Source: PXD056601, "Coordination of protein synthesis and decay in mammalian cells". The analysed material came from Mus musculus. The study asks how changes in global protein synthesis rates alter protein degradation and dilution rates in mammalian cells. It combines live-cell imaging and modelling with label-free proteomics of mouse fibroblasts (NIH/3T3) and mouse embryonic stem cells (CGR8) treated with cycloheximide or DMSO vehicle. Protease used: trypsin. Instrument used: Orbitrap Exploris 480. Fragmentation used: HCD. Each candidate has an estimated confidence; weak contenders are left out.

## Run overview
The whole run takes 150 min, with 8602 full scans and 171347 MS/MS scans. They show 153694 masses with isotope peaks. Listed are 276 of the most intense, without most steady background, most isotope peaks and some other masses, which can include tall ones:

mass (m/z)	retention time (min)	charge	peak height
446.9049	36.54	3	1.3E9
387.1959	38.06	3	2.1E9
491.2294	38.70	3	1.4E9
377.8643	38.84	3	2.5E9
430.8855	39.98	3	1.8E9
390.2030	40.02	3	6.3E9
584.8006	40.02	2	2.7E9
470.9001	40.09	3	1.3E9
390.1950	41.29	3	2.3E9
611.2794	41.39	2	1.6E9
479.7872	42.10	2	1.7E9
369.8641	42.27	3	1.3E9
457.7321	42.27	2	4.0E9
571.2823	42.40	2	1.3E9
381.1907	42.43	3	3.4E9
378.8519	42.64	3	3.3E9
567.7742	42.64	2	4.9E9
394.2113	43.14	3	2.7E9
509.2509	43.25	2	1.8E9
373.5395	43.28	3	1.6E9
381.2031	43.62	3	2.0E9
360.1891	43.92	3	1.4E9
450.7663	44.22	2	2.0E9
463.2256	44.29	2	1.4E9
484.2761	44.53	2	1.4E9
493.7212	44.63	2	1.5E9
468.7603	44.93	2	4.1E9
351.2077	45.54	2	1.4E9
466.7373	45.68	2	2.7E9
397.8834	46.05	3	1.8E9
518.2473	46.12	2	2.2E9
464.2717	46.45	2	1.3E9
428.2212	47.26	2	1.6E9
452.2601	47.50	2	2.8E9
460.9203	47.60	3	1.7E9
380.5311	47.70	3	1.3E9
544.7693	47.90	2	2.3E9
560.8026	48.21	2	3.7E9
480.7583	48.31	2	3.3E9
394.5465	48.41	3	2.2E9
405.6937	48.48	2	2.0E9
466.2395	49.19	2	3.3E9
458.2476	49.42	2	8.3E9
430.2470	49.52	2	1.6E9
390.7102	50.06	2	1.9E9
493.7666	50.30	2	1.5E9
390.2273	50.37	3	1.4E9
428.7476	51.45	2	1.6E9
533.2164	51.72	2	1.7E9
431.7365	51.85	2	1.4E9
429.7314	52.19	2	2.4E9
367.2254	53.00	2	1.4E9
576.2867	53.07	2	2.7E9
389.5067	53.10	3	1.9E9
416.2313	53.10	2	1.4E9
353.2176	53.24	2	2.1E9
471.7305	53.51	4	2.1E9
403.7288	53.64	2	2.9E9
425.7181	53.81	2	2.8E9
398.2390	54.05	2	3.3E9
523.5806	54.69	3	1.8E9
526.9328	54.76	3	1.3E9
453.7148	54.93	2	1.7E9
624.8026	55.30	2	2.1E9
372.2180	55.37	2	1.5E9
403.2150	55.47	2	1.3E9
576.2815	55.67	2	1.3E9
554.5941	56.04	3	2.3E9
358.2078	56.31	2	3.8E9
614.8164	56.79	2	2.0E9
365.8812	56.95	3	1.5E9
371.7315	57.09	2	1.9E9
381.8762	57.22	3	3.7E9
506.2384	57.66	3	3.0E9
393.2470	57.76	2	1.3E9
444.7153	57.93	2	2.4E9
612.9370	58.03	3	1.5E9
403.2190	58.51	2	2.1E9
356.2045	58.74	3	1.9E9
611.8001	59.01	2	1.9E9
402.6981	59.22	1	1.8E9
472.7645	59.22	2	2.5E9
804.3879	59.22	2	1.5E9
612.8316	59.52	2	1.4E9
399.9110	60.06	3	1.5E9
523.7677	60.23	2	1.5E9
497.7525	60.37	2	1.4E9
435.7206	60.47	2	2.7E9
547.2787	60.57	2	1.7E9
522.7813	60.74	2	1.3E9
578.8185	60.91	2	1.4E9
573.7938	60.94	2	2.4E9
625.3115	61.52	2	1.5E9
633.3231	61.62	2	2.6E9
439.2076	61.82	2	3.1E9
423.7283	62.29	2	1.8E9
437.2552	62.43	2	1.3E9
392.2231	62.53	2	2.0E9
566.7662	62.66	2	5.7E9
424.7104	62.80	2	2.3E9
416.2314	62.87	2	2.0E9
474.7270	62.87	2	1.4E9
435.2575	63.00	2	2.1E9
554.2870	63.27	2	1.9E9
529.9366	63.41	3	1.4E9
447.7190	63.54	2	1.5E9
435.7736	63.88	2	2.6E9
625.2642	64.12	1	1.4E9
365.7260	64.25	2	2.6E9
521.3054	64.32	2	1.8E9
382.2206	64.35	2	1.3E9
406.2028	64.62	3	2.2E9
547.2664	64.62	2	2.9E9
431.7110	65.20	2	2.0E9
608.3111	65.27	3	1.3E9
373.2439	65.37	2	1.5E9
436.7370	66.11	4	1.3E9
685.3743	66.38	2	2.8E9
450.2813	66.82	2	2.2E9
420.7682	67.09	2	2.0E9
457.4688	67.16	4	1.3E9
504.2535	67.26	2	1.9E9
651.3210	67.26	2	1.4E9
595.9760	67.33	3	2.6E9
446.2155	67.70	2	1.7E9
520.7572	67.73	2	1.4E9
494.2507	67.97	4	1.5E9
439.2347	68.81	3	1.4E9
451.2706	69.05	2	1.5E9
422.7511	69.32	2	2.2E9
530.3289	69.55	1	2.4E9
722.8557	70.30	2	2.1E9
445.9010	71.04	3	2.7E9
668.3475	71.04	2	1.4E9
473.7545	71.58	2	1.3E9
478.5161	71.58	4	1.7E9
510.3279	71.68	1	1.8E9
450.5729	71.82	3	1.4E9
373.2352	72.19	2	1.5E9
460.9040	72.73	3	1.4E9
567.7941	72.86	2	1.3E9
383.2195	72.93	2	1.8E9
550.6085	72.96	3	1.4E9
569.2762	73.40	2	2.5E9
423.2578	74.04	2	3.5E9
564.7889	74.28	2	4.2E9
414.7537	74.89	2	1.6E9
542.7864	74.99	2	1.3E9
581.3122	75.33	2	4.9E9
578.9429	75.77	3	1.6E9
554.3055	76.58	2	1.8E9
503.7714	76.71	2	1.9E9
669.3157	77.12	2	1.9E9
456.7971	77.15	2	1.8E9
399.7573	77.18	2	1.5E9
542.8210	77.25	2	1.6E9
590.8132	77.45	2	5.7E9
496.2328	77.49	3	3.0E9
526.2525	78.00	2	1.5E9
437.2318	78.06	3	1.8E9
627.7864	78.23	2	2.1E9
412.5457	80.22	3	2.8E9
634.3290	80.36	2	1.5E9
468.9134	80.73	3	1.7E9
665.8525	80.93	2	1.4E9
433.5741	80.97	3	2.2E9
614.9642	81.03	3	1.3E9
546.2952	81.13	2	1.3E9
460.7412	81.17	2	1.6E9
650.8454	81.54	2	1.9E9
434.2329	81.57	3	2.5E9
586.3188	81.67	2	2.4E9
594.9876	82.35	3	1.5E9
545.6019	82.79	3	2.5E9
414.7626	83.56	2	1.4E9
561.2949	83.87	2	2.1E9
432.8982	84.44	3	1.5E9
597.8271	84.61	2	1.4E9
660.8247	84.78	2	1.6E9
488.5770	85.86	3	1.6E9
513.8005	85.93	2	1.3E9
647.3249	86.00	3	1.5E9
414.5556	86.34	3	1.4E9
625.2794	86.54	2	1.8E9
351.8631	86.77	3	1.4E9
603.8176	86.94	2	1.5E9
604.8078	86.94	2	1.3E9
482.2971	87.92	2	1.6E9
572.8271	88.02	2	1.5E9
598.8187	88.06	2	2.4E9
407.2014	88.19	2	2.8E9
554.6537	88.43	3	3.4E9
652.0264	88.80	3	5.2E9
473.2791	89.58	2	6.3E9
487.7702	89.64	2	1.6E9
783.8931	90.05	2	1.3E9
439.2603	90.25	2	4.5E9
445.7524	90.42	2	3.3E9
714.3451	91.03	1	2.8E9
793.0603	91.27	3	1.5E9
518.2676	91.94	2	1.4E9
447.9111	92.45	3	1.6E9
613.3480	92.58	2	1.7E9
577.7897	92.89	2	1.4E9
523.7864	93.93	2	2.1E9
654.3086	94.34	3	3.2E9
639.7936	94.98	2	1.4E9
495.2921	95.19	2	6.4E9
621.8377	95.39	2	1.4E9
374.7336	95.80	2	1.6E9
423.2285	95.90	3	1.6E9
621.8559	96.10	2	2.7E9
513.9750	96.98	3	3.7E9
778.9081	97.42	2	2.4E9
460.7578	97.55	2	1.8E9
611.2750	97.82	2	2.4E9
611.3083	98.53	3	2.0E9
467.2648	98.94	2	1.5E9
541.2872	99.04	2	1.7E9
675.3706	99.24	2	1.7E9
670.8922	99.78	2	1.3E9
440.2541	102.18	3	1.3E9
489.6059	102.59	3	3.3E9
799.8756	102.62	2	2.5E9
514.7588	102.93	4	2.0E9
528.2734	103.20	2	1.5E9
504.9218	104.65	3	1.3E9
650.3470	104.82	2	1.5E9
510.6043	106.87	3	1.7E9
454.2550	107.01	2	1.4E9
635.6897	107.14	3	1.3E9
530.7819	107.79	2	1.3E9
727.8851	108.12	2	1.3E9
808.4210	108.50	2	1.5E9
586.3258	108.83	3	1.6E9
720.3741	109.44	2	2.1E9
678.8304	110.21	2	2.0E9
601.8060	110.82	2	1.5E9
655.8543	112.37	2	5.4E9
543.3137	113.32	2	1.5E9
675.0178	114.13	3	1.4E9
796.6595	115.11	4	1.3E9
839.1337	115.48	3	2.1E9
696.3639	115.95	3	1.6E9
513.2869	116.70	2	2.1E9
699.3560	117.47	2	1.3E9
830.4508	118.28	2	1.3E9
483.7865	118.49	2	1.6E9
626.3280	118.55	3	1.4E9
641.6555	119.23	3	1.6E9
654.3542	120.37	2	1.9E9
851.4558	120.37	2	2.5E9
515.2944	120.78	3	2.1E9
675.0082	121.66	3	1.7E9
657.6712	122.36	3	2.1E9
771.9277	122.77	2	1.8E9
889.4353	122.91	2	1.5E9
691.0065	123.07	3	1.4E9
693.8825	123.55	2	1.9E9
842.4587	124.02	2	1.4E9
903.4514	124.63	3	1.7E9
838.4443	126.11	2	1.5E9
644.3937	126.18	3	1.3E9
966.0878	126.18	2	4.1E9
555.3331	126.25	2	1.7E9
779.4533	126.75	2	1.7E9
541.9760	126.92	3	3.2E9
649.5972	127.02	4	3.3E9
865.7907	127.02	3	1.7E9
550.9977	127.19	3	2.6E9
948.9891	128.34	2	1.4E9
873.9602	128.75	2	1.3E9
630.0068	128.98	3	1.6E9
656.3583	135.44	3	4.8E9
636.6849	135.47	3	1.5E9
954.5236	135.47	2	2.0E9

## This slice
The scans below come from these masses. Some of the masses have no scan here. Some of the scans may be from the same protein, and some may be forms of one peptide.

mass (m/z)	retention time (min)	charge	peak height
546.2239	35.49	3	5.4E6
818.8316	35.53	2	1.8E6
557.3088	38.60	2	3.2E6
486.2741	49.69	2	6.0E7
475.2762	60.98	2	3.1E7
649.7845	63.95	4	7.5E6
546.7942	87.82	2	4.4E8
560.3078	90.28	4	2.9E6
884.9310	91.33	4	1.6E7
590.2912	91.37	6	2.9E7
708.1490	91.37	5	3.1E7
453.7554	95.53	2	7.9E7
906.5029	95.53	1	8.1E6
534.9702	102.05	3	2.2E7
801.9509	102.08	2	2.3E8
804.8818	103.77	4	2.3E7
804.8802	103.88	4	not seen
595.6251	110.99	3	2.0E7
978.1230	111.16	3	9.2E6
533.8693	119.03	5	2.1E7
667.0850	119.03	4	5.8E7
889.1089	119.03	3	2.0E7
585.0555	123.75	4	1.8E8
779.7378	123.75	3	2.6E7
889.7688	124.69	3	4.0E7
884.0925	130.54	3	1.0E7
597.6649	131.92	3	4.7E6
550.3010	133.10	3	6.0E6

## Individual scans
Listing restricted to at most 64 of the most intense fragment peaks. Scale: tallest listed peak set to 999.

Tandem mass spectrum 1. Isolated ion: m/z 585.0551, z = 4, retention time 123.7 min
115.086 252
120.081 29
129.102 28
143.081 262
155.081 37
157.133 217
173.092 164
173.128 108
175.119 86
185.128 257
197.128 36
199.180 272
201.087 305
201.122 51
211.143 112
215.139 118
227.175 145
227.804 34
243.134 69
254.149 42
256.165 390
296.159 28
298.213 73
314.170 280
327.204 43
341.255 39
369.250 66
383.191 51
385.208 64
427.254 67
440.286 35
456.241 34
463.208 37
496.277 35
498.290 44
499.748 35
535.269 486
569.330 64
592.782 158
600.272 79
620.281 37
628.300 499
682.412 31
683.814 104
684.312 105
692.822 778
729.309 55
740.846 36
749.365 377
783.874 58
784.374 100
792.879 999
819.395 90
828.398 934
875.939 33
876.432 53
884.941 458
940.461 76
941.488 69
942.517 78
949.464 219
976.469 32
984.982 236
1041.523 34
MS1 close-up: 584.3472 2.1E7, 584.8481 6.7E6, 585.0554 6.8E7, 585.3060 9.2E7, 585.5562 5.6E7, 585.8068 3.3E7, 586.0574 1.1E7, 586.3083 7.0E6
Proposed peptide: AALLAELASLEADALREHC[Carbamidomethyl]QR
Estimated confidence: 99%
Protein: UDP-N-acetylhexosamine pyrophosphorylase-like protein 1 (Uap1l1, Q3TW96)
Interpreted peaks: {"a2": 115.086, "b2": 143.081, "int. AL-CO": 157.133, "int. AE-CO": 173.092, "int. SL-CO": 173.128, "y1": 175.119, "int. AL": 185.128, "int. LL-CO": 199.180, "int. AE": 201.087, "int. SL": 201.122, "int. EL-CO": 215.139, "int. LL": 227.175, "int. EL": 243.134, "b3": 256.165, "int. LAE-H2O": 296.159, "int. ALL": 298.213, "int. LAE": 314.170, "a4": 341.255, "b4": 369.250, "int. AELA": 385.208, "int. LLAE": 427.254, "b5": 440.286, "y3": 463.208, "y7²⁺": 499.748, "y8²⁺": 535.269, "b6": 569.330, "y9²⁺": 592.782, "y4": 600.272, "y10²⁺": 628.300, "b7": 682.412, "y11-H2O²⁺": 683.814, "y11-NH3²⁺": 684.312, "y11²⁺": 692.822, "y5": 729.309, "y12-NH3²⁺": 740.846, "y12²⁺": 749.365, "y13-H2O²⁺": 783.874, "y13-NH3²⁺": 784.374, "y13²⁺": 792.879, "y14-H2O²⁺": 819.395, "y14²⁺": 828.398, "y15-H2O²⁺": 875.939, "y15-NH3²⁺": 876.432, "y15²⁺": 884.941, "y16-H2O²⁺": 940.461, "y16²⁺": 949.464, "y17-NH3²⁺": 976.469, "y17²⁺": 984.982, "y18²⁺": 1041.523}

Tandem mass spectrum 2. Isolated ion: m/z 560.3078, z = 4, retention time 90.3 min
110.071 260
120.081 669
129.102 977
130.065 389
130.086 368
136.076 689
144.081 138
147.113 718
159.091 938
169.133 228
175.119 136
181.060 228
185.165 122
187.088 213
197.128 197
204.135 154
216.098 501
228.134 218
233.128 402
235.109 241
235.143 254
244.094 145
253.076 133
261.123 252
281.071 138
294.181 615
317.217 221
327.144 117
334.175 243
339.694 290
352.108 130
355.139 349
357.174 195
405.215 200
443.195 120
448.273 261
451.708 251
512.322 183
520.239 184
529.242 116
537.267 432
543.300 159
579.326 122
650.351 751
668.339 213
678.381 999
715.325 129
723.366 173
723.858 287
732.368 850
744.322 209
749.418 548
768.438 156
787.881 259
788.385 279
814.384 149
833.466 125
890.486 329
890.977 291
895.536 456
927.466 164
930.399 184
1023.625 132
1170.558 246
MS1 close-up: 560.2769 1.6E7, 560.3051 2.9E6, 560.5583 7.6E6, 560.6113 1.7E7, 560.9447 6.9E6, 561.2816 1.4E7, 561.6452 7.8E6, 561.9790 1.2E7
Proposed peptide: VPYVDEEGNLVKPLRPN[Deamidated]GIK
Estimated confidence: 85%
Protein: UDP-N-acetylhexosamine pyrophosphorylase-like protein 1 (Uap1l1, Q3TW96)
Interpreted peaks: {"y1-H2O": 129.102, "y1-NH3": 130.086, "imm Y": 136.076, "y1": 147.113, "a2": 169.133, "b2": 197.128, "y3": 317.217, "y8²⁺": 448.273, "y9²⁺": 512.322, "y14²⁺": 768.438, "y16²⁺": 890.486, "y8": 895.536, "y9": 1023.625}

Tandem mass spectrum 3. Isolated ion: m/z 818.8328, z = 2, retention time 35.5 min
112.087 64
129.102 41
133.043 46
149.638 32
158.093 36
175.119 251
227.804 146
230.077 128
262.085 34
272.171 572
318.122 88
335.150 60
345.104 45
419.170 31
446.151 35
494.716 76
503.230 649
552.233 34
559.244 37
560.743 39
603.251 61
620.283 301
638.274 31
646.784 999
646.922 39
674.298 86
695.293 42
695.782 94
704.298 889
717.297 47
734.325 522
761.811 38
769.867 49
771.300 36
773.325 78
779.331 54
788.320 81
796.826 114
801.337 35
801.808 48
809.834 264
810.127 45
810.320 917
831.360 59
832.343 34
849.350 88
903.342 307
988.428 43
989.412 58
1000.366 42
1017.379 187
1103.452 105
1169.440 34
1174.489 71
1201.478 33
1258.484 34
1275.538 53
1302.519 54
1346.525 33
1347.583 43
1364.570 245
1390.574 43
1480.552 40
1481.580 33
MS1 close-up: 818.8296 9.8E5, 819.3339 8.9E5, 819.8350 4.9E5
Proposed peptide: NDDTADRDNPSTC[Carbamidomethyl]R
Estimated confidence: 99%
Protein: UDP-N-acetylhexosamine pyrophosphorylase-like protein 1 (Uap1l1, Q3TW96)
Interpreted peaks: {"imm R-NH3": 112.087, "imm C(cam)": 133.043, "y1-NH3": 158.093, "y1": 175.119, "b2": 230.077, "int. TC[Carbamidomethyl]": 262.085, "y2-NH3": 318.122, "y2": 335.150, "b3": 345.104, "y3-NH3": 419.170, "b4": 446.151, "y8-NH3²⁺": 494.716, "y8²⁺": 503.230, "y9-NH3²⁺": 552.233, "y9²⁺": 560.743, "y5-NH3": 603.251, "y5": 620.283, "y11-NH3²⁺": 638.274, "y11²⁺": 646.784, "y12-H2O²⁺": 695.293, "y12-NH3²⁺": 695.782, "y12²⁺": 704.298, "y6-NH3": 717.297, "y6": 734.325, "y13²⁺": 761.811, "b7": 788.320, "precursor-H2O²⁺": 809.834, "precursor-NH3²⁺": 810.320, "y7": 849.350, "b8": 903.342, "y8-NH3": 988.428, "b9-NH3": 1000.366, "b9": 1017.379, "y9-NH3": 1103.452, "y10-NH3": 1174.489, "b11": 1201.478, "y11-NH3": 1275.538, "b12": 1302.519, "y12-NH3": 1390.574}

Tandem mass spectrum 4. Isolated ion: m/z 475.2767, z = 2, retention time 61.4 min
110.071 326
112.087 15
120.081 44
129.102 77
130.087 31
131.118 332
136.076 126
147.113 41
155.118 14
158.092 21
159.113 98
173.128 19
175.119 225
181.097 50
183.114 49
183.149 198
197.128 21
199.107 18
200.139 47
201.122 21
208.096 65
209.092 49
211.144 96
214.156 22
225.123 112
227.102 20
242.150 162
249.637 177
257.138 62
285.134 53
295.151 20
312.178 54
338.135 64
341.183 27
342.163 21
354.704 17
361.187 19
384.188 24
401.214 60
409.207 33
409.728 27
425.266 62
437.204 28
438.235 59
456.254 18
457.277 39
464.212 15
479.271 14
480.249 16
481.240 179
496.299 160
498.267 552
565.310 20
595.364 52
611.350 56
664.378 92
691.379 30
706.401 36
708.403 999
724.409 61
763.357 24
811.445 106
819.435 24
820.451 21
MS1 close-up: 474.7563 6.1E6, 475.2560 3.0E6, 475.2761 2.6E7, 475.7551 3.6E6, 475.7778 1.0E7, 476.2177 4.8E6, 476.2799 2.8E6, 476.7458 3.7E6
Proposed peptide: LQPLPPER
Estimated confidence: 99%
Protein: UDP-N-acetylhexosamine pyrophosphorylase-like protein 1 (Uap1l1, Q3TW96) (or a close relative)
Interpreted peaks: {"imm R-NH3": 112.087, "y1-NH3": 158.092, "y1": 175.119, "int. PL-CO": 183.149, "int. PE-CO": 199.107, "int. PE-H2O": 209.092, "int. PL": 211.144, "a2": 214.156, "b2-NH3": 225.123, "int. PE": 227.102, "b2": 242.150, "y4²⁺": 249.637, "y6²⁺": 354.704, "y3-NH3": 384.188, "y3": 401.214, "y7-H2O²⁺": 409.728, "y4-NH3": 481.240, "y4": 498.267, "y5": 611.350, "y6-NH3": 691.379, "y6": 708.403, "y7-NH3": 819.435}

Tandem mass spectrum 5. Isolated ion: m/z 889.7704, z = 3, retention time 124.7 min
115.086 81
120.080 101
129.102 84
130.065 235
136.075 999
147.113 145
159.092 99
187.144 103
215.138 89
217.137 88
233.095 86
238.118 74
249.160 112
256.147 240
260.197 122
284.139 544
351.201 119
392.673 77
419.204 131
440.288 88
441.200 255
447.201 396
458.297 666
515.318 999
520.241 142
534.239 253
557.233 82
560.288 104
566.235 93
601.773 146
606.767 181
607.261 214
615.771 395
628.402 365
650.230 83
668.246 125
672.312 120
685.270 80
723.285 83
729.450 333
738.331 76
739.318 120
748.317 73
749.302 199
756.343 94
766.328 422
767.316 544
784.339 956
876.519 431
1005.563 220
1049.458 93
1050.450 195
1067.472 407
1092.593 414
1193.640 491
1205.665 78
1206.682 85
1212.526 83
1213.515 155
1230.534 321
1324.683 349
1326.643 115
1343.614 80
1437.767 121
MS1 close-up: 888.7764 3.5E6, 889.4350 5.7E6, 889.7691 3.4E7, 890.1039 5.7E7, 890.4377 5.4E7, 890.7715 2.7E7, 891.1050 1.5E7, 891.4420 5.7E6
Proposed peptide: QGTHC[Carbamidomethyl]TVPWYIMTSEFTLGPTIK
Estimated confidence: 99%
Protein: UDP-N-acetylhexosamine pyrophosphorylase-like protein 1 (Uap1l1, Q3TW96)
Interpreted peaks: {"imm F": 120.080, "y1-H2O": 129.102, "imm Y": 136.075, "y1": 147.113, "imm W": 159.092, "int. TL-CO": 187.144, "int. TL": 215.138, "int. MT": 233.095, "y5-H2O²⁺": 249.160, "y2": 260.197, "int. PW": 284.139, "b7²⁺": 392.673, "y4-H2O": 440.288, "b8²⁺": 441.200, "int. PWY": 447.201, "y4": 458.297, "y5": 515.318, "b9²⁺": 534.239, "int. PWYI": 560.288, "b10-H2O²⁺": 606.767, "b10-NH3²⁺": 607.261, "b10²⁺": 615.771, "y6": 628.402, "b6-NH3": 668.246, "b11²⁺": 672.312, "b6": 685.270, "y7": 729.450, "a7": 756.343, "b7-H2O": 766.328, "b7-NH3": 767.316, "b7": 784.339, "y8": 876.519, "y9": 1005.563, "b9-H2O": 1049.458, "b9-NH3": 1050.450, "b9": 1067.472, "y10": 1092.593, "y11": 1193.640, "b10-H2O": 1212.526, "b10-NH3": 1213.515, "b10": 1230.534, "y12": 1324.683, "b11": 1343.614, "y13": 1437.767}

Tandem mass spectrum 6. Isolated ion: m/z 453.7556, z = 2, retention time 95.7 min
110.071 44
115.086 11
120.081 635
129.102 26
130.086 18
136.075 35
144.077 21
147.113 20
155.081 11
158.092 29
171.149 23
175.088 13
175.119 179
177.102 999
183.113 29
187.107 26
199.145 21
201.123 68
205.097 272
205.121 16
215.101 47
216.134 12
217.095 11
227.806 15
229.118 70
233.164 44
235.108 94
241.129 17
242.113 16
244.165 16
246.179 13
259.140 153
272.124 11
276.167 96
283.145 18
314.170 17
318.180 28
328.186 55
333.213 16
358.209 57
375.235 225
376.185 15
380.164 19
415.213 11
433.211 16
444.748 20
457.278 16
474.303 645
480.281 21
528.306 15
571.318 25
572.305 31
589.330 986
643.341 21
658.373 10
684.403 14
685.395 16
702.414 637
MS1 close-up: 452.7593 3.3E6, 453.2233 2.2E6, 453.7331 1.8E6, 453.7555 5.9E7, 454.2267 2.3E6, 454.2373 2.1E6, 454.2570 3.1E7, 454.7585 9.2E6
Proposed peptide: GFLDVVTR
Estimated confidence: 99%
Protein: UDP-N-acetylhexosamine pyrophosphorylase-like protein 1 (Uap1l1, Q3TW96)
Interpreted peaks: {"imm F": 120.081, "y1-NH3": 158.092, "int. VV-CO": 171.149, "y1": 175.119, "a2": 177.102, "int. VT-H2O": 183.113, "int. DV-CO": 187.107, "int. VV": 199.145, "int. VT": 201.123, "b2": 205.097, "int. DV": 215.101, "int. LD": 229.118, "y2-NH3": 259.140, "y2": 276.167, "int. DVV": 314.170, "b3": 318.180, "int. LDV": 328.186, "y3-NH3": 358.209, "y3": 375.235, "int. FLD": 376.185, "b4": 433.211, "precursor-H2O²⁺": 444.748, "y4-NH3": 457.278, "y4": 474.303, "y5-H2O": 571.318, "y5-NH3": 572.305, "y5": 589.330, "y6-H2O": 684.403, "y6": 702.414}

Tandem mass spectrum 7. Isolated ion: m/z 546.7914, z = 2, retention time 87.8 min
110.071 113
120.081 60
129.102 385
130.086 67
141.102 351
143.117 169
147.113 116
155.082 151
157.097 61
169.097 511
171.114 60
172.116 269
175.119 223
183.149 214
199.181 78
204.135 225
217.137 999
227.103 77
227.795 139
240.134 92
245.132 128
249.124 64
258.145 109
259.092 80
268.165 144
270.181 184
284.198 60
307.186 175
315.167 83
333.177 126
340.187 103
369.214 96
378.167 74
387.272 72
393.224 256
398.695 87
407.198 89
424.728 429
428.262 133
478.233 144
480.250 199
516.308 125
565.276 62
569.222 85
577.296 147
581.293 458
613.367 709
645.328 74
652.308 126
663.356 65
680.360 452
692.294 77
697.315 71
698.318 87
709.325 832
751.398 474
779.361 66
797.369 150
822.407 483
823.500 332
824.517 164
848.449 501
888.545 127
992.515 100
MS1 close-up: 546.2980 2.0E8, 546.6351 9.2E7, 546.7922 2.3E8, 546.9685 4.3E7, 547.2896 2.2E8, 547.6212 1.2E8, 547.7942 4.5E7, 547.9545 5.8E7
Proposed peptide: MLPAVTFEGK
Estimated confidence: 99%
Protein: UDP-N-acetylhexosamine pyrophosphorylase-like protein 1 (Uap1l1, Q3TW96)
Interpreted peaks: {"imm F": 120.081, "y1-H2O": 129.102, "y1-NH3": 130.086, "y1": 147.113, "y2": 204.135, "a2": 217.137, "b2": 245.132, "int. PAV": 268.165, "y3-H2O": 315.167, "y3": 333.177, "int. PAVT": 369.214, "int. TFE": 378.167, "y8²⁺": 424.728, "y4": 480.250, "y5": 581.293, "int. PAVTFE": 645.328, "y6": 680.360, "y7": 751.398, "y8": 848.449}
Another precursor seems to contribute: VGILGSGDFAR (2+, m/z 546.30): b2 157.097, y1 175.119, b3 270.181, y3 393.224, y5 565.276, y6 652.308, y7 709.325, y8 822.407, y10 992.515

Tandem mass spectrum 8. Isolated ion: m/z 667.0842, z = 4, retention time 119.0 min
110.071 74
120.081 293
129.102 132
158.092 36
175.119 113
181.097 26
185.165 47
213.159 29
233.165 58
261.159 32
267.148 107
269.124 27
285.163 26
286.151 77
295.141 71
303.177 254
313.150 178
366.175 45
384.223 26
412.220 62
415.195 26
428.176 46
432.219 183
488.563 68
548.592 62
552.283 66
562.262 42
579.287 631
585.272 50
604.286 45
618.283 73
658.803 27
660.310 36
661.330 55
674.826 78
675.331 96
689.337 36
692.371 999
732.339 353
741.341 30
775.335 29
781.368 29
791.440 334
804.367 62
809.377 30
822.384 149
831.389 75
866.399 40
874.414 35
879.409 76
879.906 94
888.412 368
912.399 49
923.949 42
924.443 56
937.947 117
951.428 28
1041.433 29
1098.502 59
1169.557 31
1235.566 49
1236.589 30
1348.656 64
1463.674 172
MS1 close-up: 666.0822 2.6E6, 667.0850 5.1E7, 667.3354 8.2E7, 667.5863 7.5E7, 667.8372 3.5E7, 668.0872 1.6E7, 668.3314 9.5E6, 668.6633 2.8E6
Proposed peptide: FFKEHDFFHLDPTNVVLFEQR
Estimated confidence: 99%
Protein: UDP-N-acetylhexosamine pyrophosphorylase-like protein 1 (Uap1l1, Q3TW96)
Interpreted peaks: {"imm H": 110.071, "imm F": 120.081, "y1-NH3": 158.092, "y1": 175.119, "int. VL-CO": 185.165, "int. VL": 213.159, "int. LF-CO": 233.165, "int. LF": 261.159, "a2": 267.148, "y2-NH3": 286.151, "b2": 295.141, "y2": 303.177, "int. PTN": 313.150, "int. HLD": 366.175, "int. PTNV": 412.220, "y3-NH3": 415.195, "int. DPTN": 428.176, "y3": 432.219, "b11³⁺": 488.563, "b4": 552.283, "y4-NH3": 562.262, "y4": 579.287, "b9²⁺": 618.283, "b10²⁺": 674.826, "b10²⁺ M+1": 675.331, "b5": 689.337, "y5": 692.371, "b11²⁺": 732.339, "y6": 791.440, "b6": 804.367, "b13-H2O²⁺": 822.384, "b13²⁺": 831.389, "b14-H2O²⁺": 879.409, "b14-NH3²⁺": 879.906, "b14²⁺": 888.412, "b15²⁺": 937.947, "b7": 951.428, "b8": 1098.502, "b9": 1235.566, "b10": 1348.656, "b11": 1463.674}

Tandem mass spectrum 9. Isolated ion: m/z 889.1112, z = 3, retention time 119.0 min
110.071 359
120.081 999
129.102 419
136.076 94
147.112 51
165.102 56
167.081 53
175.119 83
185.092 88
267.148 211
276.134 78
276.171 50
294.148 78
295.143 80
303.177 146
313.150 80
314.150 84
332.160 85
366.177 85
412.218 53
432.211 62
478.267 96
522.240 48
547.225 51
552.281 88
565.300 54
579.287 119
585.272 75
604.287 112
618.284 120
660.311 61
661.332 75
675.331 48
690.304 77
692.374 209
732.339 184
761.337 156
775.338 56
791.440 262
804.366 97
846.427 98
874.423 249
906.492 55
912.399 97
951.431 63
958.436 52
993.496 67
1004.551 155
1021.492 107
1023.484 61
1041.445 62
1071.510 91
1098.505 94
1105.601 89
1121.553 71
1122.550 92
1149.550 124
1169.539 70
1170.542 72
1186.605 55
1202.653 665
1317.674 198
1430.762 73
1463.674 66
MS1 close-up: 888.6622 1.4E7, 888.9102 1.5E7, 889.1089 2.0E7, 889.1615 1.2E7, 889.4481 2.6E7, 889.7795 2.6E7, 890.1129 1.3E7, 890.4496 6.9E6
The same neutral mass as scan 8, at another charge and at about the same time. Shared peaks include that scan's b9²⁺, b11, b11²⁺, y1, y2, y4, y5 and y6.
Proposed peptide: FFKEHDFFHLDPTNVVLFEQR
Estimated confidence: 99%
Protein: UDP-N-acetylhexosamine pyrophosphorylase-like protein 1 (Uap1l1, Q3TW96)
Interpreted peaks: {"imm H": 110.071, "imm F": 120.081, "y1": 175.119, "a2": 267.148, "int. FK": 276.171, "b2": 295.143, "y2": 303.177, "int. PTN": 313.150, "int. HLD": 366.177, "int. PTNV": 412.218, "int. HDFF": 547.225, "b4": 552.281, "y4": 579.287, "b9²⁺": 618.284, "y5": 692.374, "b11²⁺": 732.339, "y6": 791.440, "b6": 804.366, "b7": 951.431, "y8": 1004.551, "b8": 1098.505, "y9": 1105.601, "y10": 1202.653, "y11": 1317.674, "y12": 1430.762, "b11": 1463.674}
Another precursor seems to contribute: FRC[Carbamidomethyl]PEALFQPSFLGMESC[Carbamidomethyl]GIHETTFNSIM[Oxidation]K (4+, m/z 888.41): y1 147.112, y2 294.148, b5 690.304, b6 761.337, b7 874.423, b8 1021.492, b9 1149.550

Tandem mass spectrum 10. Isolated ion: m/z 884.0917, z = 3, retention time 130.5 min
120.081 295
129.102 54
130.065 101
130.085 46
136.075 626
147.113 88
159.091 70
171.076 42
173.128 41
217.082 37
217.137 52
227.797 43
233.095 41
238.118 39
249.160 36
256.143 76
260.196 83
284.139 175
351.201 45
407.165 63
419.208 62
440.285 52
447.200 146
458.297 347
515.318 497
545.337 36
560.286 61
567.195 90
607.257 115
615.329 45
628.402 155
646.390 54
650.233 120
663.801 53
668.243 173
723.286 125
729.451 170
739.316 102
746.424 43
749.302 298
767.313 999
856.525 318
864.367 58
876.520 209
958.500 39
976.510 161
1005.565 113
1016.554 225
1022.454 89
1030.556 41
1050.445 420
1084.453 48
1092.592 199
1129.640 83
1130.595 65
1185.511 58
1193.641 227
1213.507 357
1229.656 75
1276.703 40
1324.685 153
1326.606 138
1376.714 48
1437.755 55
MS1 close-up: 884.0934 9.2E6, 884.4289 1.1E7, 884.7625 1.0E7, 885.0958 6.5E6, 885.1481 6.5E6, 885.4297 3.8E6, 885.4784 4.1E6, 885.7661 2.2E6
Against scan 5, the neutral mass is about 17.04 Da lighter. The peaks in common include that scan's y6, y7, y8, y9, y10, y11, y12 and y13. Shifted by that mass, divided by the ion's charge: that scan's b6 to 668.243, b7 to 767.313, b9 to 1050.445, b10 to 1213.507, b10²⁺ to 607.257.
Proposed peptide: [Gln->pyro-Glu]-QGTHC[Carbamidomethyl]TVPWYIMTSEFTLGPTIK
Estimated confidence: 99%
Protein: UDP-N-acetylhexosamine pyrophosphorylase-like protein 1 (Uap1l1, Q3TW96)
Interpreted peaks: {"imm F": 120.081, "y1-H2O": 129.102, "y1-NH3": 130.085, "imm Y": 136.075, "y1": 147.113, "imm W": 159.091, "int. SE": 217.082, "int. MT": 233.095, "y5-H2O²⁺": 249.160, "int. PW-CO": 256.143, "y2": 260.196, "int. PW": 284.139, "b4": 407.165, "y4-H2O": 440.285, "int. PWY": 447.200, "y4": 458.297, "y5": 515.318, "int. PWYI": 560.286, "b5": 567.195, "b10²⁺": 607.257, "y6": 628.402, "b6-H2O": 650.233, "b11²⁺": 663.801, "b6": 668.243, "y7": 729.451, "a7": 739.316, "b7-H2O": 749.302, "b7": 767.313, "b8": 864.367, "y8": 876.520, "y9": 1005.565, "a9": 1022.454, "b9": 1050.445, "y10": 1092.592, "a10": 1185.511, "y11": 1193.641, "b10": 1213.507, "y12": 1324.685, "y13": 1437.755}
Another precursor seems to contribute: EEISPHLAVPGVFFIC[Carbamidomethyl]PLTGVTLR (3+, m/z 884.81): y5 545.337, y6 646.390, y8 856.525, b9 976.510, y9 1016.554, y10 1129.640, b12 1229.656, y11 1276.703, b13 1376.714

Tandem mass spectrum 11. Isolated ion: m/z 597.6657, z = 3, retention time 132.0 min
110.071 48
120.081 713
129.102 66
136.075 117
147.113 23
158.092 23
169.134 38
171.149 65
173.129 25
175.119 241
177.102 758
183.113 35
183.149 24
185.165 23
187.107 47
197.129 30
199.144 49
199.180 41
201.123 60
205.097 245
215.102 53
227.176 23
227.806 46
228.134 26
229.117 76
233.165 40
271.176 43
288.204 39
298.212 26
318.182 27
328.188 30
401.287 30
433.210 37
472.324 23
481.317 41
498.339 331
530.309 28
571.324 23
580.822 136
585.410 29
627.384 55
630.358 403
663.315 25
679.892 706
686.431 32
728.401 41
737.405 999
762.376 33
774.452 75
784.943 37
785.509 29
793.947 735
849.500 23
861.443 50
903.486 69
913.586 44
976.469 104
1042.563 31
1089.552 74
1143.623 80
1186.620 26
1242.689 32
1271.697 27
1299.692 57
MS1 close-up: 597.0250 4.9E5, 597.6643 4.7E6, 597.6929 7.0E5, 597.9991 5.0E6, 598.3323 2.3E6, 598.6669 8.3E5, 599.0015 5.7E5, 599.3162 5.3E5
Compared with scan 6, the neutral mass is about 884.48 Da heavier. The peaks in common include scan 6's b2, b3, b4 and y1.
Proposed peptide: GFLDVVTREFEPLLR
Estimated confidence: 99%
Protein: UDP-N-acetylhexosamine pyrophosphorylase-like protein 1 (Uap1l1, Q3TW96)
Interpreted peaks: {"imm F": 120.081, "y1-NH3": 158.092, "int. VV-CO": 171.149, "int. VT-CO": 173.129, "y1": 175.119, "a2": 177.102, "int. VT-H2O": 183.113, "int. DV-CO": 187.107, "int. VV": 199.144, "int. LL-CO": 199.180, "int. VT": 201.123, "b2": 205.097, "int. DV": 215.102, "int. LL": 227.176, "int. LD": 229.117, "y2-NH3": 271.176, "y2": 288.204, "b3": 318.182, "int. LDV": 328.188, "y3": 401.287, "b4": 433.210, "y4-NH3": 481.317, "y4": 498.339, "y9²⁺": 580.822, "y5": 627.384, "y10²⁺": 630.358, "y11²⁺": 679.892, "y12-H2O²⁺": 728.401, "y12²⁺": 737.405, "y6": 774.452, "y13-H2O²⁺": 784.943, "y13²⁺": 793.947, "y7": 903.486, "y8-NH3": 1042.563, "y9-NH3": 1143.623, "y10-NH3": 1242.689}

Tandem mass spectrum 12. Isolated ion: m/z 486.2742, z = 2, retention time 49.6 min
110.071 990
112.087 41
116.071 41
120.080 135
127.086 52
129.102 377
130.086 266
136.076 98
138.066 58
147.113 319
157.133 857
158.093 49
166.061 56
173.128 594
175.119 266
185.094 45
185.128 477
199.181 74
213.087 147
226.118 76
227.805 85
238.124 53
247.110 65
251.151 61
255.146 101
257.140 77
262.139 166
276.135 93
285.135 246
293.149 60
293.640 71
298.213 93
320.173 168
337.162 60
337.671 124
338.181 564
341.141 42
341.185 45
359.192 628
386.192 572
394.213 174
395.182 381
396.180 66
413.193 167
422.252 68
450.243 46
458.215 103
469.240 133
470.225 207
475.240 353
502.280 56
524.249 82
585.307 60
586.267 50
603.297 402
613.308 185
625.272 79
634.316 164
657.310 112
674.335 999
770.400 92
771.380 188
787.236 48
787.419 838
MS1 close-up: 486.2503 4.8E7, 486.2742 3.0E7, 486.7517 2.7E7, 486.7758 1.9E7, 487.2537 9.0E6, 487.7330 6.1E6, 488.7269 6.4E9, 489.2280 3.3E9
Proposed peptide: ALLAQHYR
Estimated confidence: 99%
Protein: UDP-N-acetylhexosamine pyrophosphorylase-like protein 1 (Uap1l1, Q3TW96)
Interpreted peaks: {"imm H": 110.071, "imm R-NH3": 112.087, "imm Y": 136.076, "a2": 157.133, "y1-NH3": 158.093, "y1": 175.119, "b2": 185.128, "y4-NH3²⁺": 293.640, "b3": 298.213, "y2-H2O": 320.173, "int. AQH": 337.162, "y5²⁺": 337.671, "y2": 338.181, "y6²⁺": 394.213, "int. LAQH": 450.243, "y3-NH3": 458.215, "y3": 475.240, "y4-NH3": 586.267, "y4": 603.297, "y5-NH3": 657.310, "y5": 674.335, "y6-NH3": 770.400, "y6": 787.419}

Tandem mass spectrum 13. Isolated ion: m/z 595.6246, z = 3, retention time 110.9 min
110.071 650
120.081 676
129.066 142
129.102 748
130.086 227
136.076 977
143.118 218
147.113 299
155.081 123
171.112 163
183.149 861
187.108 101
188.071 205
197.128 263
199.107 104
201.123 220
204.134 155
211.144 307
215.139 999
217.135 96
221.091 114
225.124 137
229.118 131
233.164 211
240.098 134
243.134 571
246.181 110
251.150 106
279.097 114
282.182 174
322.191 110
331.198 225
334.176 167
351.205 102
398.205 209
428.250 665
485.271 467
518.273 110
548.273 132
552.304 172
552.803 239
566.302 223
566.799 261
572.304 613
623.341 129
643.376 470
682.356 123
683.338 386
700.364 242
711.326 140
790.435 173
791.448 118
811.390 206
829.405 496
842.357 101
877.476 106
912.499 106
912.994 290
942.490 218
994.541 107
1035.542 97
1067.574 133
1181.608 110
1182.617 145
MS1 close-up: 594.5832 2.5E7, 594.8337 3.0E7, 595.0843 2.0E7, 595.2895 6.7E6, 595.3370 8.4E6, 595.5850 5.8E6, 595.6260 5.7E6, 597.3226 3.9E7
Proposed peptide: no reliable match

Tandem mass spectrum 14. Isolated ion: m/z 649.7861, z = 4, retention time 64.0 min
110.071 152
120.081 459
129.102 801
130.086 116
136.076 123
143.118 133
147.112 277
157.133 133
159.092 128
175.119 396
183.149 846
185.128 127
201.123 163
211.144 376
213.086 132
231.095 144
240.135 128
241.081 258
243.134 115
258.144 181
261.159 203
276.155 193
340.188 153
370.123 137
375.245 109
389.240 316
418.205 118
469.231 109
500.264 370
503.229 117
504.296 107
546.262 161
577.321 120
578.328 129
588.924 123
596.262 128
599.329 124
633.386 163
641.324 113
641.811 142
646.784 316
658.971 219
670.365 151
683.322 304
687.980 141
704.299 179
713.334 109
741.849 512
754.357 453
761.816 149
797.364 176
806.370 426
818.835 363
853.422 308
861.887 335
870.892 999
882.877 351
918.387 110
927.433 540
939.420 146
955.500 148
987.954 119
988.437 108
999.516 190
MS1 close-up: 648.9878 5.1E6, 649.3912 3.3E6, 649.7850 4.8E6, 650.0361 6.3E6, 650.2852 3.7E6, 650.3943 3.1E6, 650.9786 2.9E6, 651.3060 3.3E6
Against scan 3, this peptide measures about 959.46 Da heavier. Shared peaks include that scan's y1, y8²⁺, y11²⁺, y12²⁺ and y13²⁺.
Proposed peptide: EEEFSPLKNDDTADRDNPSTC[Carbamidomethyl]R
Estimated confidence: 99%
Protein: UDP-N-acetylhexosamine pyrophosphorylase-like protein 1 (Uap1l1, Q3TW96)
Interpreted peaks: {"imm F": 120.081, "y1": 175.119, "a2": 231.095, "b2-H2O": 241.081, "b3-H2O": 370.123, "y8²⁺": 503.229, "y15³⁺": 588.924, "y10²⁺": 596.262, "y11²⁺": 646.784, "y17³⁺": 658.971, "y18³⁺": 687.980, "y12²⁺": 704.299, "y13²⁺": 761.816, "y14²⁺": 818.835, "y15²⁺": 882.877, "y16²⁺": 939.420, "y17²⁺": 987.954}

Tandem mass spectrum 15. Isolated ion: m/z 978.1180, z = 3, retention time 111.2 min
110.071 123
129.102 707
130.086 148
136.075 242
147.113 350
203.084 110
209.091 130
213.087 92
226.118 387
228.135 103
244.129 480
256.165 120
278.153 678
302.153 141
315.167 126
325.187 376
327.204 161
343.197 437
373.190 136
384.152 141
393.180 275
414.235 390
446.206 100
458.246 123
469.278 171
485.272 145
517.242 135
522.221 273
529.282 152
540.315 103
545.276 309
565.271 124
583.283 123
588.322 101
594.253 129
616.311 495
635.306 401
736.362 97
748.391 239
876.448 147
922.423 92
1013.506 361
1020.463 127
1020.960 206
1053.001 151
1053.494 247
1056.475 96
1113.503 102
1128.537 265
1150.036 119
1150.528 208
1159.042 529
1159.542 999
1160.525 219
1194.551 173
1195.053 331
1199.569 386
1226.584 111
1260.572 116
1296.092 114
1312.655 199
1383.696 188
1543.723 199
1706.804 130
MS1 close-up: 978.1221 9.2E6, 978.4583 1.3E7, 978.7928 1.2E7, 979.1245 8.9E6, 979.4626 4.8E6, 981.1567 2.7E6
Proposed peptide: DKVAMAPDGNGGLYC[Carbamidomethyl]ALADHQILEDMK
Estimated confidence: 90%
Protein: UDP-N-acetylhexosamine pyrophosphorylase-like protein 1 (Uap1l1, Q3TW96)
Interpreted peaks: {"imm H": 110.071, "y1-H2O": 129.102, "y1-NH3": 130.086, "imm Y": 136.075, "y1": 147.113, "int. AM": 203.084, "int. PD": 213.087, "b2-H2O": 226.118, "int. GGL": 228.135, "b2": 244.129, "int. ALA": 256.165, "y2": 278.153, "int. VAM": 302.153, "b3-H2O": 325.187, "b3": 343.197, "int. VAMA": 373.190, "int. PDGN": 384.152, "y3": 393.180, "b4": 414.235, "y4": 522.221, "b5": 545.276, "b6": 616.311, "y5": 635.306, "y6": 748.391, "y7": 876.448, "y8": 1013.506, "y19²⁺": 1053.001, "y19²⁺ M+1": 1053.494, "b11": 1056.475, "b12": 1113.503, "y9": 1128.537, "y21-H2O²⁺": 1150.036, "y21-NH3²⁺": 1150.528, "y21²⁺": 1159.042, "y21²⁺ M+1": 1159.542, "y22²⁺": 1194.551, "y22²⁺ M+1": 1195.053, "y10": 1199.569, "b13": 1226.584, "y11": 1312.655, "y12": 1383.696, "y13": 1543.723}

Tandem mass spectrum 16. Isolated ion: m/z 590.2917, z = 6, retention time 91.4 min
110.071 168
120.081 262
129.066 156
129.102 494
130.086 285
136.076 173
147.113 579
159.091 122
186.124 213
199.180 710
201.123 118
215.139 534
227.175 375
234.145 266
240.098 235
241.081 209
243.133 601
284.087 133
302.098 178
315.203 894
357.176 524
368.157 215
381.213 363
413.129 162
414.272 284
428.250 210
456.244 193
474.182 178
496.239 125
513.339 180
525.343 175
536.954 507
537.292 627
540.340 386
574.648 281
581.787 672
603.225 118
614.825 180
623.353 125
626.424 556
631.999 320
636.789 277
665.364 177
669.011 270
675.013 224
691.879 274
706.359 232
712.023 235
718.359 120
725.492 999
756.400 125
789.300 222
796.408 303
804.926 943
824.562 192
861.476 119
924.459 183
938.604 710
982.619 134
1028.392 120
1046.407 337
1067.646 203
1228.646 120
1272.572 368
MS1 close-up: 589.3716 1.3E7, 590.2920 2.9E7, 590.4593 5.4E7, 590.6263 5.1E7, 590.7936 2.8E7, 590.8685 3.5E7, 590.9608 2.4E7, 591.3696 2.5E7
Proposed peptide: LLEQWEKDDDIEEGDLPEHKRPSAPIDFSK
Estimated confidence: 90%
Protein: LRP chaperone MESD (Mesd, Q9ERE7)
Interpreted peaks: {"imm H": 110.071, "imm F": 120.081, "y1-H2O": 129.102, "y1-NH3": 130.086, "y1": 147.113, "imm W": 159.091, "a2": 199.180, "b2": 227.175, "y2": 234.145, "int. EGD-H2O": 284.087, "int. EGD": 302.098, "y3": 381.213, "int. KDDD": 474.182, "y4": 496.239, "y14³⁺": 536.954, "y14³⁺ M+1": 537.292, "y15³⁺": 574.648, "y11²⁺": 623.353, "y17³⁺": 631.999, "b10²⁺": 636.789, "y18³⁺": 675.013, "y12²⁺": 691.879, "y13²⁺": 756.400, "y14-NH3²⁺": 796.408, "y14²⁺": 804.926, "y15²⁺": 861.476, "b10": 1272.572}

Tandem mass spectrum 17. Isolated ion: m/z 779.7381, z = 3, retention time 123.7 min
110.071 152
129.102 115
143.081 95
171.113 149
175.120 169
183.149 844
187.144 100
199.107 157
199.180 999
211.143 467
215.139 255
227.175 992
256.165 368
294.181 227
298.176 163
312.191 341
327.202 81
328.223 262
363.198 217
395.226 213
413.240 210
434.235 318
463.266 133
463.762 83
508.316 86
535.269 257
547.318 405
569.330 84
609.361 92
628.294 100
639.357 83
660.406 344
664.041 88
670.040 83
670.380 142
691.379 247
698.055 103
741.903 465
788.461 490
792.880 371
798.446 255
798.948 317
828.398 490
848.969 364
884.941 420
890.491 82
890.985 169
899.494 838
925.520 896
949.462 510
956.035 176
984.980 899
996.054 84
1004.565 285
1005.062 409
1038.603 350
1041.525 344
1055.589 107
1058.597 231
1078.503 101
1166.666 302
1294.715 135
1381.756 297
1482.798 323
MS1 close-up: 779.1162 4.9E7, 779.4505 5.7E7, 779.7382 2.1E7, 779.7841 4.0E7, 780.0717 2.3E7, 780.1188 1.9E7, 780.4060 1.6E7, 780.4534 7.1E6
Same neutral mass as scan 1, in a different charge state and at about the same time. Shared peaks include scan 1's y1, y8²⁺, y13²⁺, y14²⁺, y15²⁺, y16²⁺, y17²⁺ and y18²⁺.
Proposed peptide: AALLAELASLEADALREHC[Carbamidomethyl]QR
Estimated confidence: 99%
Protein: UDP-N-acetylhexosamine pyrophosphorylase-like protein 1 (Uap1l1, Q3TW96)
Interpreted peaks: {"imm H": 110.071, "b2": 143.081, "y1": 175.120, "b3": 256.165, "y8²⁺": 535.269, "b6": 569.330, "y13²⁺": 792.880, "y14²⁺": 828.398, "y15²⁺": 884.941, "y16²⁺": 949.462, "y17²⁺": 984.980, "y18²⁺": 1041.525}
Another precursor seems to contribute: LLTPITTLTSQQIHQILASTR (3+, m/z 779.12): b2 227.175, b3 328.223, y3 363.198, y4 434.235, y5 547.318, y6 660.406, y7 788.461, y8 925.520, y9 1038.603, y10 1166.666, y11 1294.715, y12 1381.756, y13 1482.798

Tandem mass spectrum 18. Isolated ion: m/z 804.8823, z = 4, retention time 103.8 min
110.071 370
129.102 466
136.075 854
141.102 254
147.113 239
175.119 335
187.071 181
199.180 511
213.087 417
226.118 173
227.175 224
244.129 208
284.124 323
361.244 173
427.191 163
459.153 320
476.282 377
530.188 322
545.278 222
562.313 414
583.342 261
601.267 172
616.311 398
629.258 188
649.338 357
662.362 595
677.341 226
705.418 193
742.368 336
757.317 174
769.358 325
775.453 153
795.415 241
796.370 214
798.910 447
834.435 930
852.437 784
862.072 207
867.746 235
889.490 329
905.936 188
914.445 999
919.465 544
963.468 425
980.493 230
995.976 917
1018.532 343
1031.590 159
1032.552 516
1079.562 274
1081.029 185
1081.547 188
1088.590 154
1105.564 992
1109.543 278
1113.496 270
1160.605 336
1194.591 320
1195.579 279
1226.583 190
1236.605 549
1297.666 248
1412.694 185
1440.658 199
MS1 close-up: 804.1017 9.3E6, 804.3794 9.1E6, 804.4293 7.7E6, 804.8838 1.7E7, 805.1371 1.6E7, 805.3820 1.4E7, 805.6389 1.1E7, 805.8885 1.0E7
Against scan 15, the neutral mass is about 284.17 Da heavier. Shared peaks include scan 15's b2, b5, b6, b12 and b13. Moved by the same mass: scan 15's y2 to 562.313 (y4 here), y3 to 677.341 (y5 here), y5 to 919.465 (y7 here), y6 to 1032.552 (y8 here), y7 to 1160.605 (y9 here).
Proposed peptide: DKVAMAPDGNGGLYC[Carbamidomethyl]ALADHQILEDMKQR
Estimated confidence: 98%
Protein: UDP-N-acetylhexosamine pyrophosphorylase-like protein 1 (Uap1l1, Q3TW96)
Interpreted peaks: {"imm H": 110.071, "imm Y": 136.075, "y1": 175.119, "int. AD": 187.071, "int. IL-CO": 199.180, "int. PD": 213.087, "b2-H2O": 226.118, "int. IL": 227.175, "b2": 244.129, "int. APD": 284.124, "b5": 545.278, "y4": 562.313, "b6": 616.311, "y10²⁺": 649.338, "y5": 677.341, "y12²⁺": 742.368, "y13²⁺": 798.910, "y14²⁺": 834.435, "y23³⁺": 867.746, "y15-NH3²⁺": 905.936, "y15²⁺": 914.445, "y7": 919.465, "y16²⁺": 995.976, "y8": 1032.552, "y18²⁺": 1081.029, "y19²⁺": 1109.543, "b12": 1113.496, "y9": 1160.605, "b13": 1226.583, "y10": 1297.666, "y11": 1412.694}

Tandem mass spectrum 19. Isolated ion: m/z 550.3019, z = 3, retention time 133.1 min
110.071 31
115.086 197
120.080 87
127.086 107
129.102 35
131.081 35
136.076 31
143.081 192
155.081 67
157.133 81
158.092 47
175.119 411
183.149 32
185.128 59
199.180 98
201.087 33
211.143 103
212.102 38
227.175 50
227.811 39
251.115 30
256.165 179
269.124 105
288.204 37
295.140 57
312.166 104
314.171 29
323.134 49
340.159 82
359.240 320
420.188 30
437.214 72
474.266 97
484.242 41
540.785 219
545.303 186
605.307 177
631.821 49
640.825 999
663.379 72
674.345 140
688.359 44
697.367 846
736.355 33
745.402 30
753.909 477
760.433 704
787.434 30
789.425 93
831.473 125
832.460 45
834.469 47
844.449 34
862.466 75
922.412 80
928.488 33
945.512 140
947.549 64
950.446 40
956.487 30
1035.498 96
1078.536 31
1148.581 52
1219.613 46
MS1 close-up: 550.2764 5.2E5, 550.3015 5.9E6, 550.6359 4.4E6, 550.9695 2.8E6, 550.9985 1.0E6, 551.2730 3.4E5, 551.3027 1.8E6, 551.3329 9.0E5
Proposed peptide: not identified

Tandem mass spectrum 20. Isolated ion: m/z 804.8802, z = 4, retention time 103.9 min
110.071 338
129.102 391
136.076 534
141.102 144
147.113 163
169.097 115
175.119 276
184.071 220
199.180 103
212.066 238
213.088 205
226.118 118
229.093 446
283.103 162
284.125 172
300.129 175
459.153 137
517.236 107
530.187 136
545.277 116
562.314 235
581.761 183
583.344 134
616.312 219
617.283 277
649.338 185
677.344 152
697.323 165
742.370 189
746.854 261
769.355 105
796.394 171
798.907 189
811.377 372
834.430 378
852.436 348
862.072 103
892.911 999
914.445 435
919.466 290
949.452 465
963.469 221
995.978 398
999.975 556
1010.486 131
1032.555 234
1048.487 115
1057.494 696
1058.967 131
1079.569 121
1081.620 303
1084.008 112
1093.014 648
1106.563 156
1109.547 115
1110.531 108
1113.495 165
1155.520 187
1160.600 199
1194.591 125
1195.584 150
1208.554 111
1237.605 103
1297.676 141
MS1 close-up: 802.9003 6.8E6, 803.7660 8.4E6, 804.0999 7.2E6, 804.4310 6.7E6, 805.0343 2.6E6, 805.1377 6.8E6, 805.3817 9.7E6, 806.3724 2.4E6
The same precursor as scan 18 and at about the same time. The peaks in common include scan 18's y10, y10²⁺, y12²⁺, y13²⁺, y14²⁺, y15²⁺, y16²⁺ and y19²⁺.
Proposed peptide: DKVAMAPDGNGGLYC[Carbamidomethyl]ALADHQILEDMKQR
Estimated confidence: 90%
Protein: UDP-N-acetylhexosamine pyrophosphorylase-like protein 1 (Uap1l1, Q3TW96)
Interpreted peaks: {"imm H": 110.071, "imm Y": 136.076, "y1": 175.119, "b2-H2O": 226.118, "int. GNG": 229.093, "int. APD": 284.125, "b5": 545.277, "y4": 562.314, "b6": 616.312, "y10²⁺": 649.338, "y5": 677.344, "y12²⁺": 742.370, "y13²⁺": 798.907, "b8-NH3": 811.377, "y14²⁺": 834.430, "y15²⁺": 914.445, "y7": 919.466, "y16²⁺": 995.978, "y8": 1032.555, "b21-H2O²⁺": 1084.008, "y19²⁺": 1109.547, "b12": 1113.495, "y9": 1160.600, "b13-H2O": 1208.554, "y10": 1297.676}

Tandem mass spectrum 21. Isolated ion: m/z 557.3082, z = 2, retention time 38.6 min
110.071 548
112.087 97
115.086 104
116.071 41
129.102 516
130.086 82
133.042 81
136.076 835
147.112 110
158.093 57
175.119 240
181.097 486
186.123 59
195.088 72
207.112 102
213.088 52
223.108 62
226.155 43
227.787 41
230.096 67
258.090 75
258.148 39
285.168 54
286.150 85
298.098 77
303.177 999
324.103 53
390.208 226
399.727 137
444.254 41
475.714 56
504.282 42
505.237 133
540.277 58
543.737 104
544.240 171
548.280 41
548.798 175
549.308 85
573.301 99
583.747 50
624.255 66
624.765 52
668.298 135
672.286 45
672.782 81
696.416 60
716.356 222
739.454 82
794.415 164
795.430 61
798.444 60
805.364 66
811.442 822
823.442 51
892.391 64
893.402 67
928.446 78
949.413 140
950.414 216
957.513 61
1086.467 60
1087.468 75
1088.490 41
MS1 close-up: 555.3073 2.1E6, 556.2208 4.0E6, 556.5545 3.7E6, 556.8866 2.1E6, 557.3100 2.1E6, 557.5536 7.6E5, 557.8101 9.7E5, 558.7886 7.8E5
Proposed peptide: RVQQLADQR
Estimated confidence: 99%
Protein: UDP-N-acetylhexosamine pyrophosphorylase-like protein 1 (Uap1l1, Q3TW96)
Interpreted peaks: {"imm R-NH3": 112.087, "y1-NH3": 158.093, "y1": 175.119, "y2-H2O": 285.168, "y2-NH3": 286.150, "y2": 303.177, "precursor-NH3²⁺": 548.798, "b6": 696.416, "b7-NH3": 794.415, "b7": 811.442, "y8": 957.513}

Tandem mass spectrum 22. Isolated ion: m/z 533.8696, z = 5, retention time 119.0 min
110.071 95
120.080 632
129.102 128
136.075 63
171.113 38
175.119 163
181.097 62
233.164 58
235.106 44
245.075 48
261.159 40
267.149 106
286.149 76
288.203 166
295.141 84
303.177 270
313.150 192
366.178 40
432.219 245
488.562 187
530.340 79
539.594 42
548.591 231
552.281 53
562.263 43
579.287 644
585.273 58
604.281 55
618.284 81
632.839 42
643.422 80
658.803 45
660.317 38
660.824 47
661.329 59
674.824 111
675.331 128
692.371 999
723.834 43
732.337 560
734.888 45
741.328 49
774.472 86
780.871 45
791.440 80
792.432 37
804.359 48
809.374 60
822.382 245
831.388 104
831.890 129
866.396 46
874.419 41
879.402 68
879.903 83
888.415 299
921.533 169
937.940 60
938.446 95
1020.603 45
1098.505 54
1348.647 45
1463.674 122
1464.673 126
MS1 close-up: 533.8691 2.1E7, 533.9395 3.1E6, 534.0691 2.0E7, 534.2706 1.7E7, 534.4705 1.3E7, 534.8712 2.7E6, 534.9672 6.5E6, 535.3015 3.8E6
The same neutral mass as scan 9, at another charge and at about the same time. Shared peaks include scan 9's b9²⁺, b11, b11²⁺, y1, y2, y4, y5 and y6.
Proposed peptide: FFKEHDFFHLDPTNVVLFEQR
Estimated confidence: 99%
Protein: UDP-N-acetylhexosamine pyrophosphorylase-like protein 1 (Uap1l1, Q3TW96)
Interpreted peaks: {"imm H": 110.071, "imm F": 120.080, "y1": 175.119, "int. LF-CO": 233.164, "int. LF": 261.159, "a2": 267.149, "y2-NH3": 286.149, "b2": 295.141, "y2": 303.177, "int. PTN": 313.150, "int. HLD": 366.178, "y3": 432.219, "b11³⁺": 488.562, "b4": 552.281, "y4-NH3": 562.263, "y4": 579.287, "b9²⁺": 618.284, "b10²⁺": 674.824, "b10²⁺ M+1": 675.331, "y5": 692.371, "b11²⁺": 732.337, "b12²⁺": 780.871, "y6": 791.440, "b6": 804.359, "b13-H2O²⁺": 822.382, "b13²⁺": 831.388, "b13²⁺ M+1": 831.890, "b14-H2O²⁺": 879.402, "b14-NH3²⁺": 879.903, "b14²⁺": 888.415, "b15²⁺": 937.940, "b15²⁺ M+1": 938.446, "b8": 1098.505, "b10": 1348.647, "b11": 1463.674, "b11 M+1": 1464.673}
Another precursor seems to contribute: MGFDEVFMINLKR (3+, m/z 533.94): y4 530.340, y5 643.422, y7 921.533, y8 1020.603

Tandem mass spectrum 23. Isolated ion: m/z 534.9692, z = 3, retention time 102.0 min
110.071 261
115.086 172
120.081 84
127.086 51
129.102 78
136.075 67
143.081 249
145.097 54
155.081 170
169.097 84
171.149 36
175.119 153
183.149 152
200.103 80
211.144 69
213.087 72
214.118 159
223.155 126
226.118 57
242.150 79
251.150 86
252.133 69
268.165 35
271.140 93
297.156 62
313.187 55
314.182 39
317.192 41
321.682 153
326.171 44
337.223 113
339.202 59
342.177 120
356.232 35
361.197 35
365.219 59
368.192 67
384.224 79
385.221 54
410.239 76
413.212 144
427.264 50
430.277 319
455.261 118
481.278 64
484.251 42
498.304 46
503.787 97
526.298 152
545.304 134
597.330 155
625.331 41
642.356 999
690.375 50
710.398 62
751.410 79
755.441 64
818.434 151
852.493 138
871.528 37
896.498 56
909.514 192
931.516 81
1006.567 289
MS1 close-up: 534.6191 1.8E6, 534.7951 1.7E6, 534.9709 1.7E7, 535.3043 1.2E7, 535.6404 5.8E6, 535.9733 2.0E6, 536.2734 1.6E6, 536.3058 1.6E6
Proposed peptide: AAAAGALAPGPLPDLAAR
Estimated confidence: 99%
Protein: UDP-N-acetylhexosamine pyrophosphorylase-like protein 1 (Uap1l1, Q3TW96)
Interpreted peaks: {"a2": 115.086, "int. PG-CO": 127.086, "b2": 143.081, "int. PG": 155.081, "int. AP": 169.097, "y1": 175.119, "int. PL-CO": 183.149, "int. AAG": 200.103, "int. PL": 211.144, "int. PD": 213.087, "b3": 214.118, "int. APG": 226.118, "int. GAL": 242.150, "int. PGP": 252.133, "int. GPL": 268.165, "int. AAAG": 271.140, "int. AGAL": 313.187, "a5": 314.182, "y3": 317.192, "y6²⁺": 321.682, "int. LPD": 326.171, "int. LAPG": 339.202, "b5": 342.177, "int. PGPL": 365.219, "a6": 385.221, "b6": 413.212, "y4": 430.277, "y9²⁺": 455.261, "a7": 498.304, "y10²⁺": 503.787, "b7": 526.298, "y5": 545.304, "b8": 597.330, "y6-NH3": 625.331, "y6": 642.356, "b10": 751.410, "y7": 755.441, "y8": 852.493, "y9": 909.514, "y10": 1006.567}

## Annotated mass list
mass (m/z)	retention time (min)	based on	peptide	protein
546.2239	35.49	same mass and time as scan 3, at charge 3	NDDTADRDNPSTC[Carbamidomethyl]R	Uap1l1
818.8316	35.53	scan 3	NDDTADRDNPSTC[Carbamidomethyl]R	Uap1l1
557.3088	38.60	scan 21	RVQQLADQR	Uap1l1
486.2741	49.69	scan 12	ALLAQHYR	Uap1l1
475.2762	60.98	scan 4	LQPLPPER	Uap1l1 (or a close relative)
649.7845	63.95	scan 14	EEEFSPLKNDDTADRDNPSTC[Carbamidomethyl]R	Uap1l1
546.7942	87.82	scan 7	MLPAVTFEGK	Uap1l1
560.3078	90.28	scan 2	VPYVDEEGNLVKPLRPN[Deamidated]GIK	Uap1l1
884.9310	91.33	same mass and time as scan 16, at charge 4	LLEQWEKDDDIEEGDLPEHKRPSAPIDFSK	Mesd
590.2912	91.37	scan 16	LLEQWEKDDDIEEGDLPEHKRPSAPIDFSK	Mesd
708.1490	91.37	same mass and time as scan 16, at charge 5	LLEQWEKDDDIEEGDLPEHKRPSAPIDFSK	Mesd
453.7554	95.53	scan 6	GFLDVVTR	Uap1l1
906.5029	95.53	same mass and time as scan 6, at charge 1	GFLDVVTR	Uap1l1
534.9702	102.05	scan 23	AAAAGALAPGPLPDLAAR	Uap1l1
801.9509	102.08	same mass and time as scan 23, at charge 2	AAAAGALAPGPLPDLAAR	Uap1l1
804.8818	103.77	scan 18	DKVAMAPDGNGGLYC[Carbamidomethyl]ALADHQILEDMKQR	Uap1l1
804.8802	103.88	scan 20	DKVAMAPDGNGGLYC[Carbamidomethyl]ALADHQILEDMKQR	Uap1l1
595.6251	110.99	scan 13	unknown	-
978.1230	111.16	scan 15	DKVAMAPDGNGGLYC[Carbamidomethyl]ALADHQILEDMK	Uap1l1
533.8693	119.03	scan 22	FFKEHDFFHLDPTNVVLFEQR	Uap1l1
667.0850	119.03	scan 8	FFKEHDFFHLDPTNVVLFEQR	Uap1l1
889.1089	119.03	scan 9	FFKEHDFFHLDPTNVVLFEQR	Uap1l1
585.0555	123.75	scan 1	AALLAELASLEADALREHC[Carbamidomethyl]QR	Uap1l1
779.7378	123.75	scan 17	AALLAELASLEADALREHC[Carbamidomethyl]QR	Uap1l1
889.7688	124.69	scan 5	QGTHC[Carbamidomethyl]TVPWYIMTSEFTLGPTIK	Uap1l1
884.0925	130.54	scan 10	[Gln->pyro-Glu]-QGTHC[Carbamidomethyl]TVPWYIMTSEFTLGPTIK	Uap1l1
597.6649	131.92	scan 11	GFLDVVTREFEPLLR	Uap1l1
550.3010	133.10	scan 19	unknown	-

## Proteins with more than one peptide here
- Scans 1, 2, 3, 4, 5, 6, 7, 8, 9, 10, 11, 12, 14, 15, 17, 18, 20, 21, 22 and 23: 15 peptides of UDP-N-acetylhexosamine pyrophosphorylase-like protein 1 (Uap1l1, Q3TW96). These scans cover residues 32-78, 148-210, 217-245, 339-353, 361-380, 403-424 and 426-433 of its 507 residues. 1 of the peptides could also come from a close relative.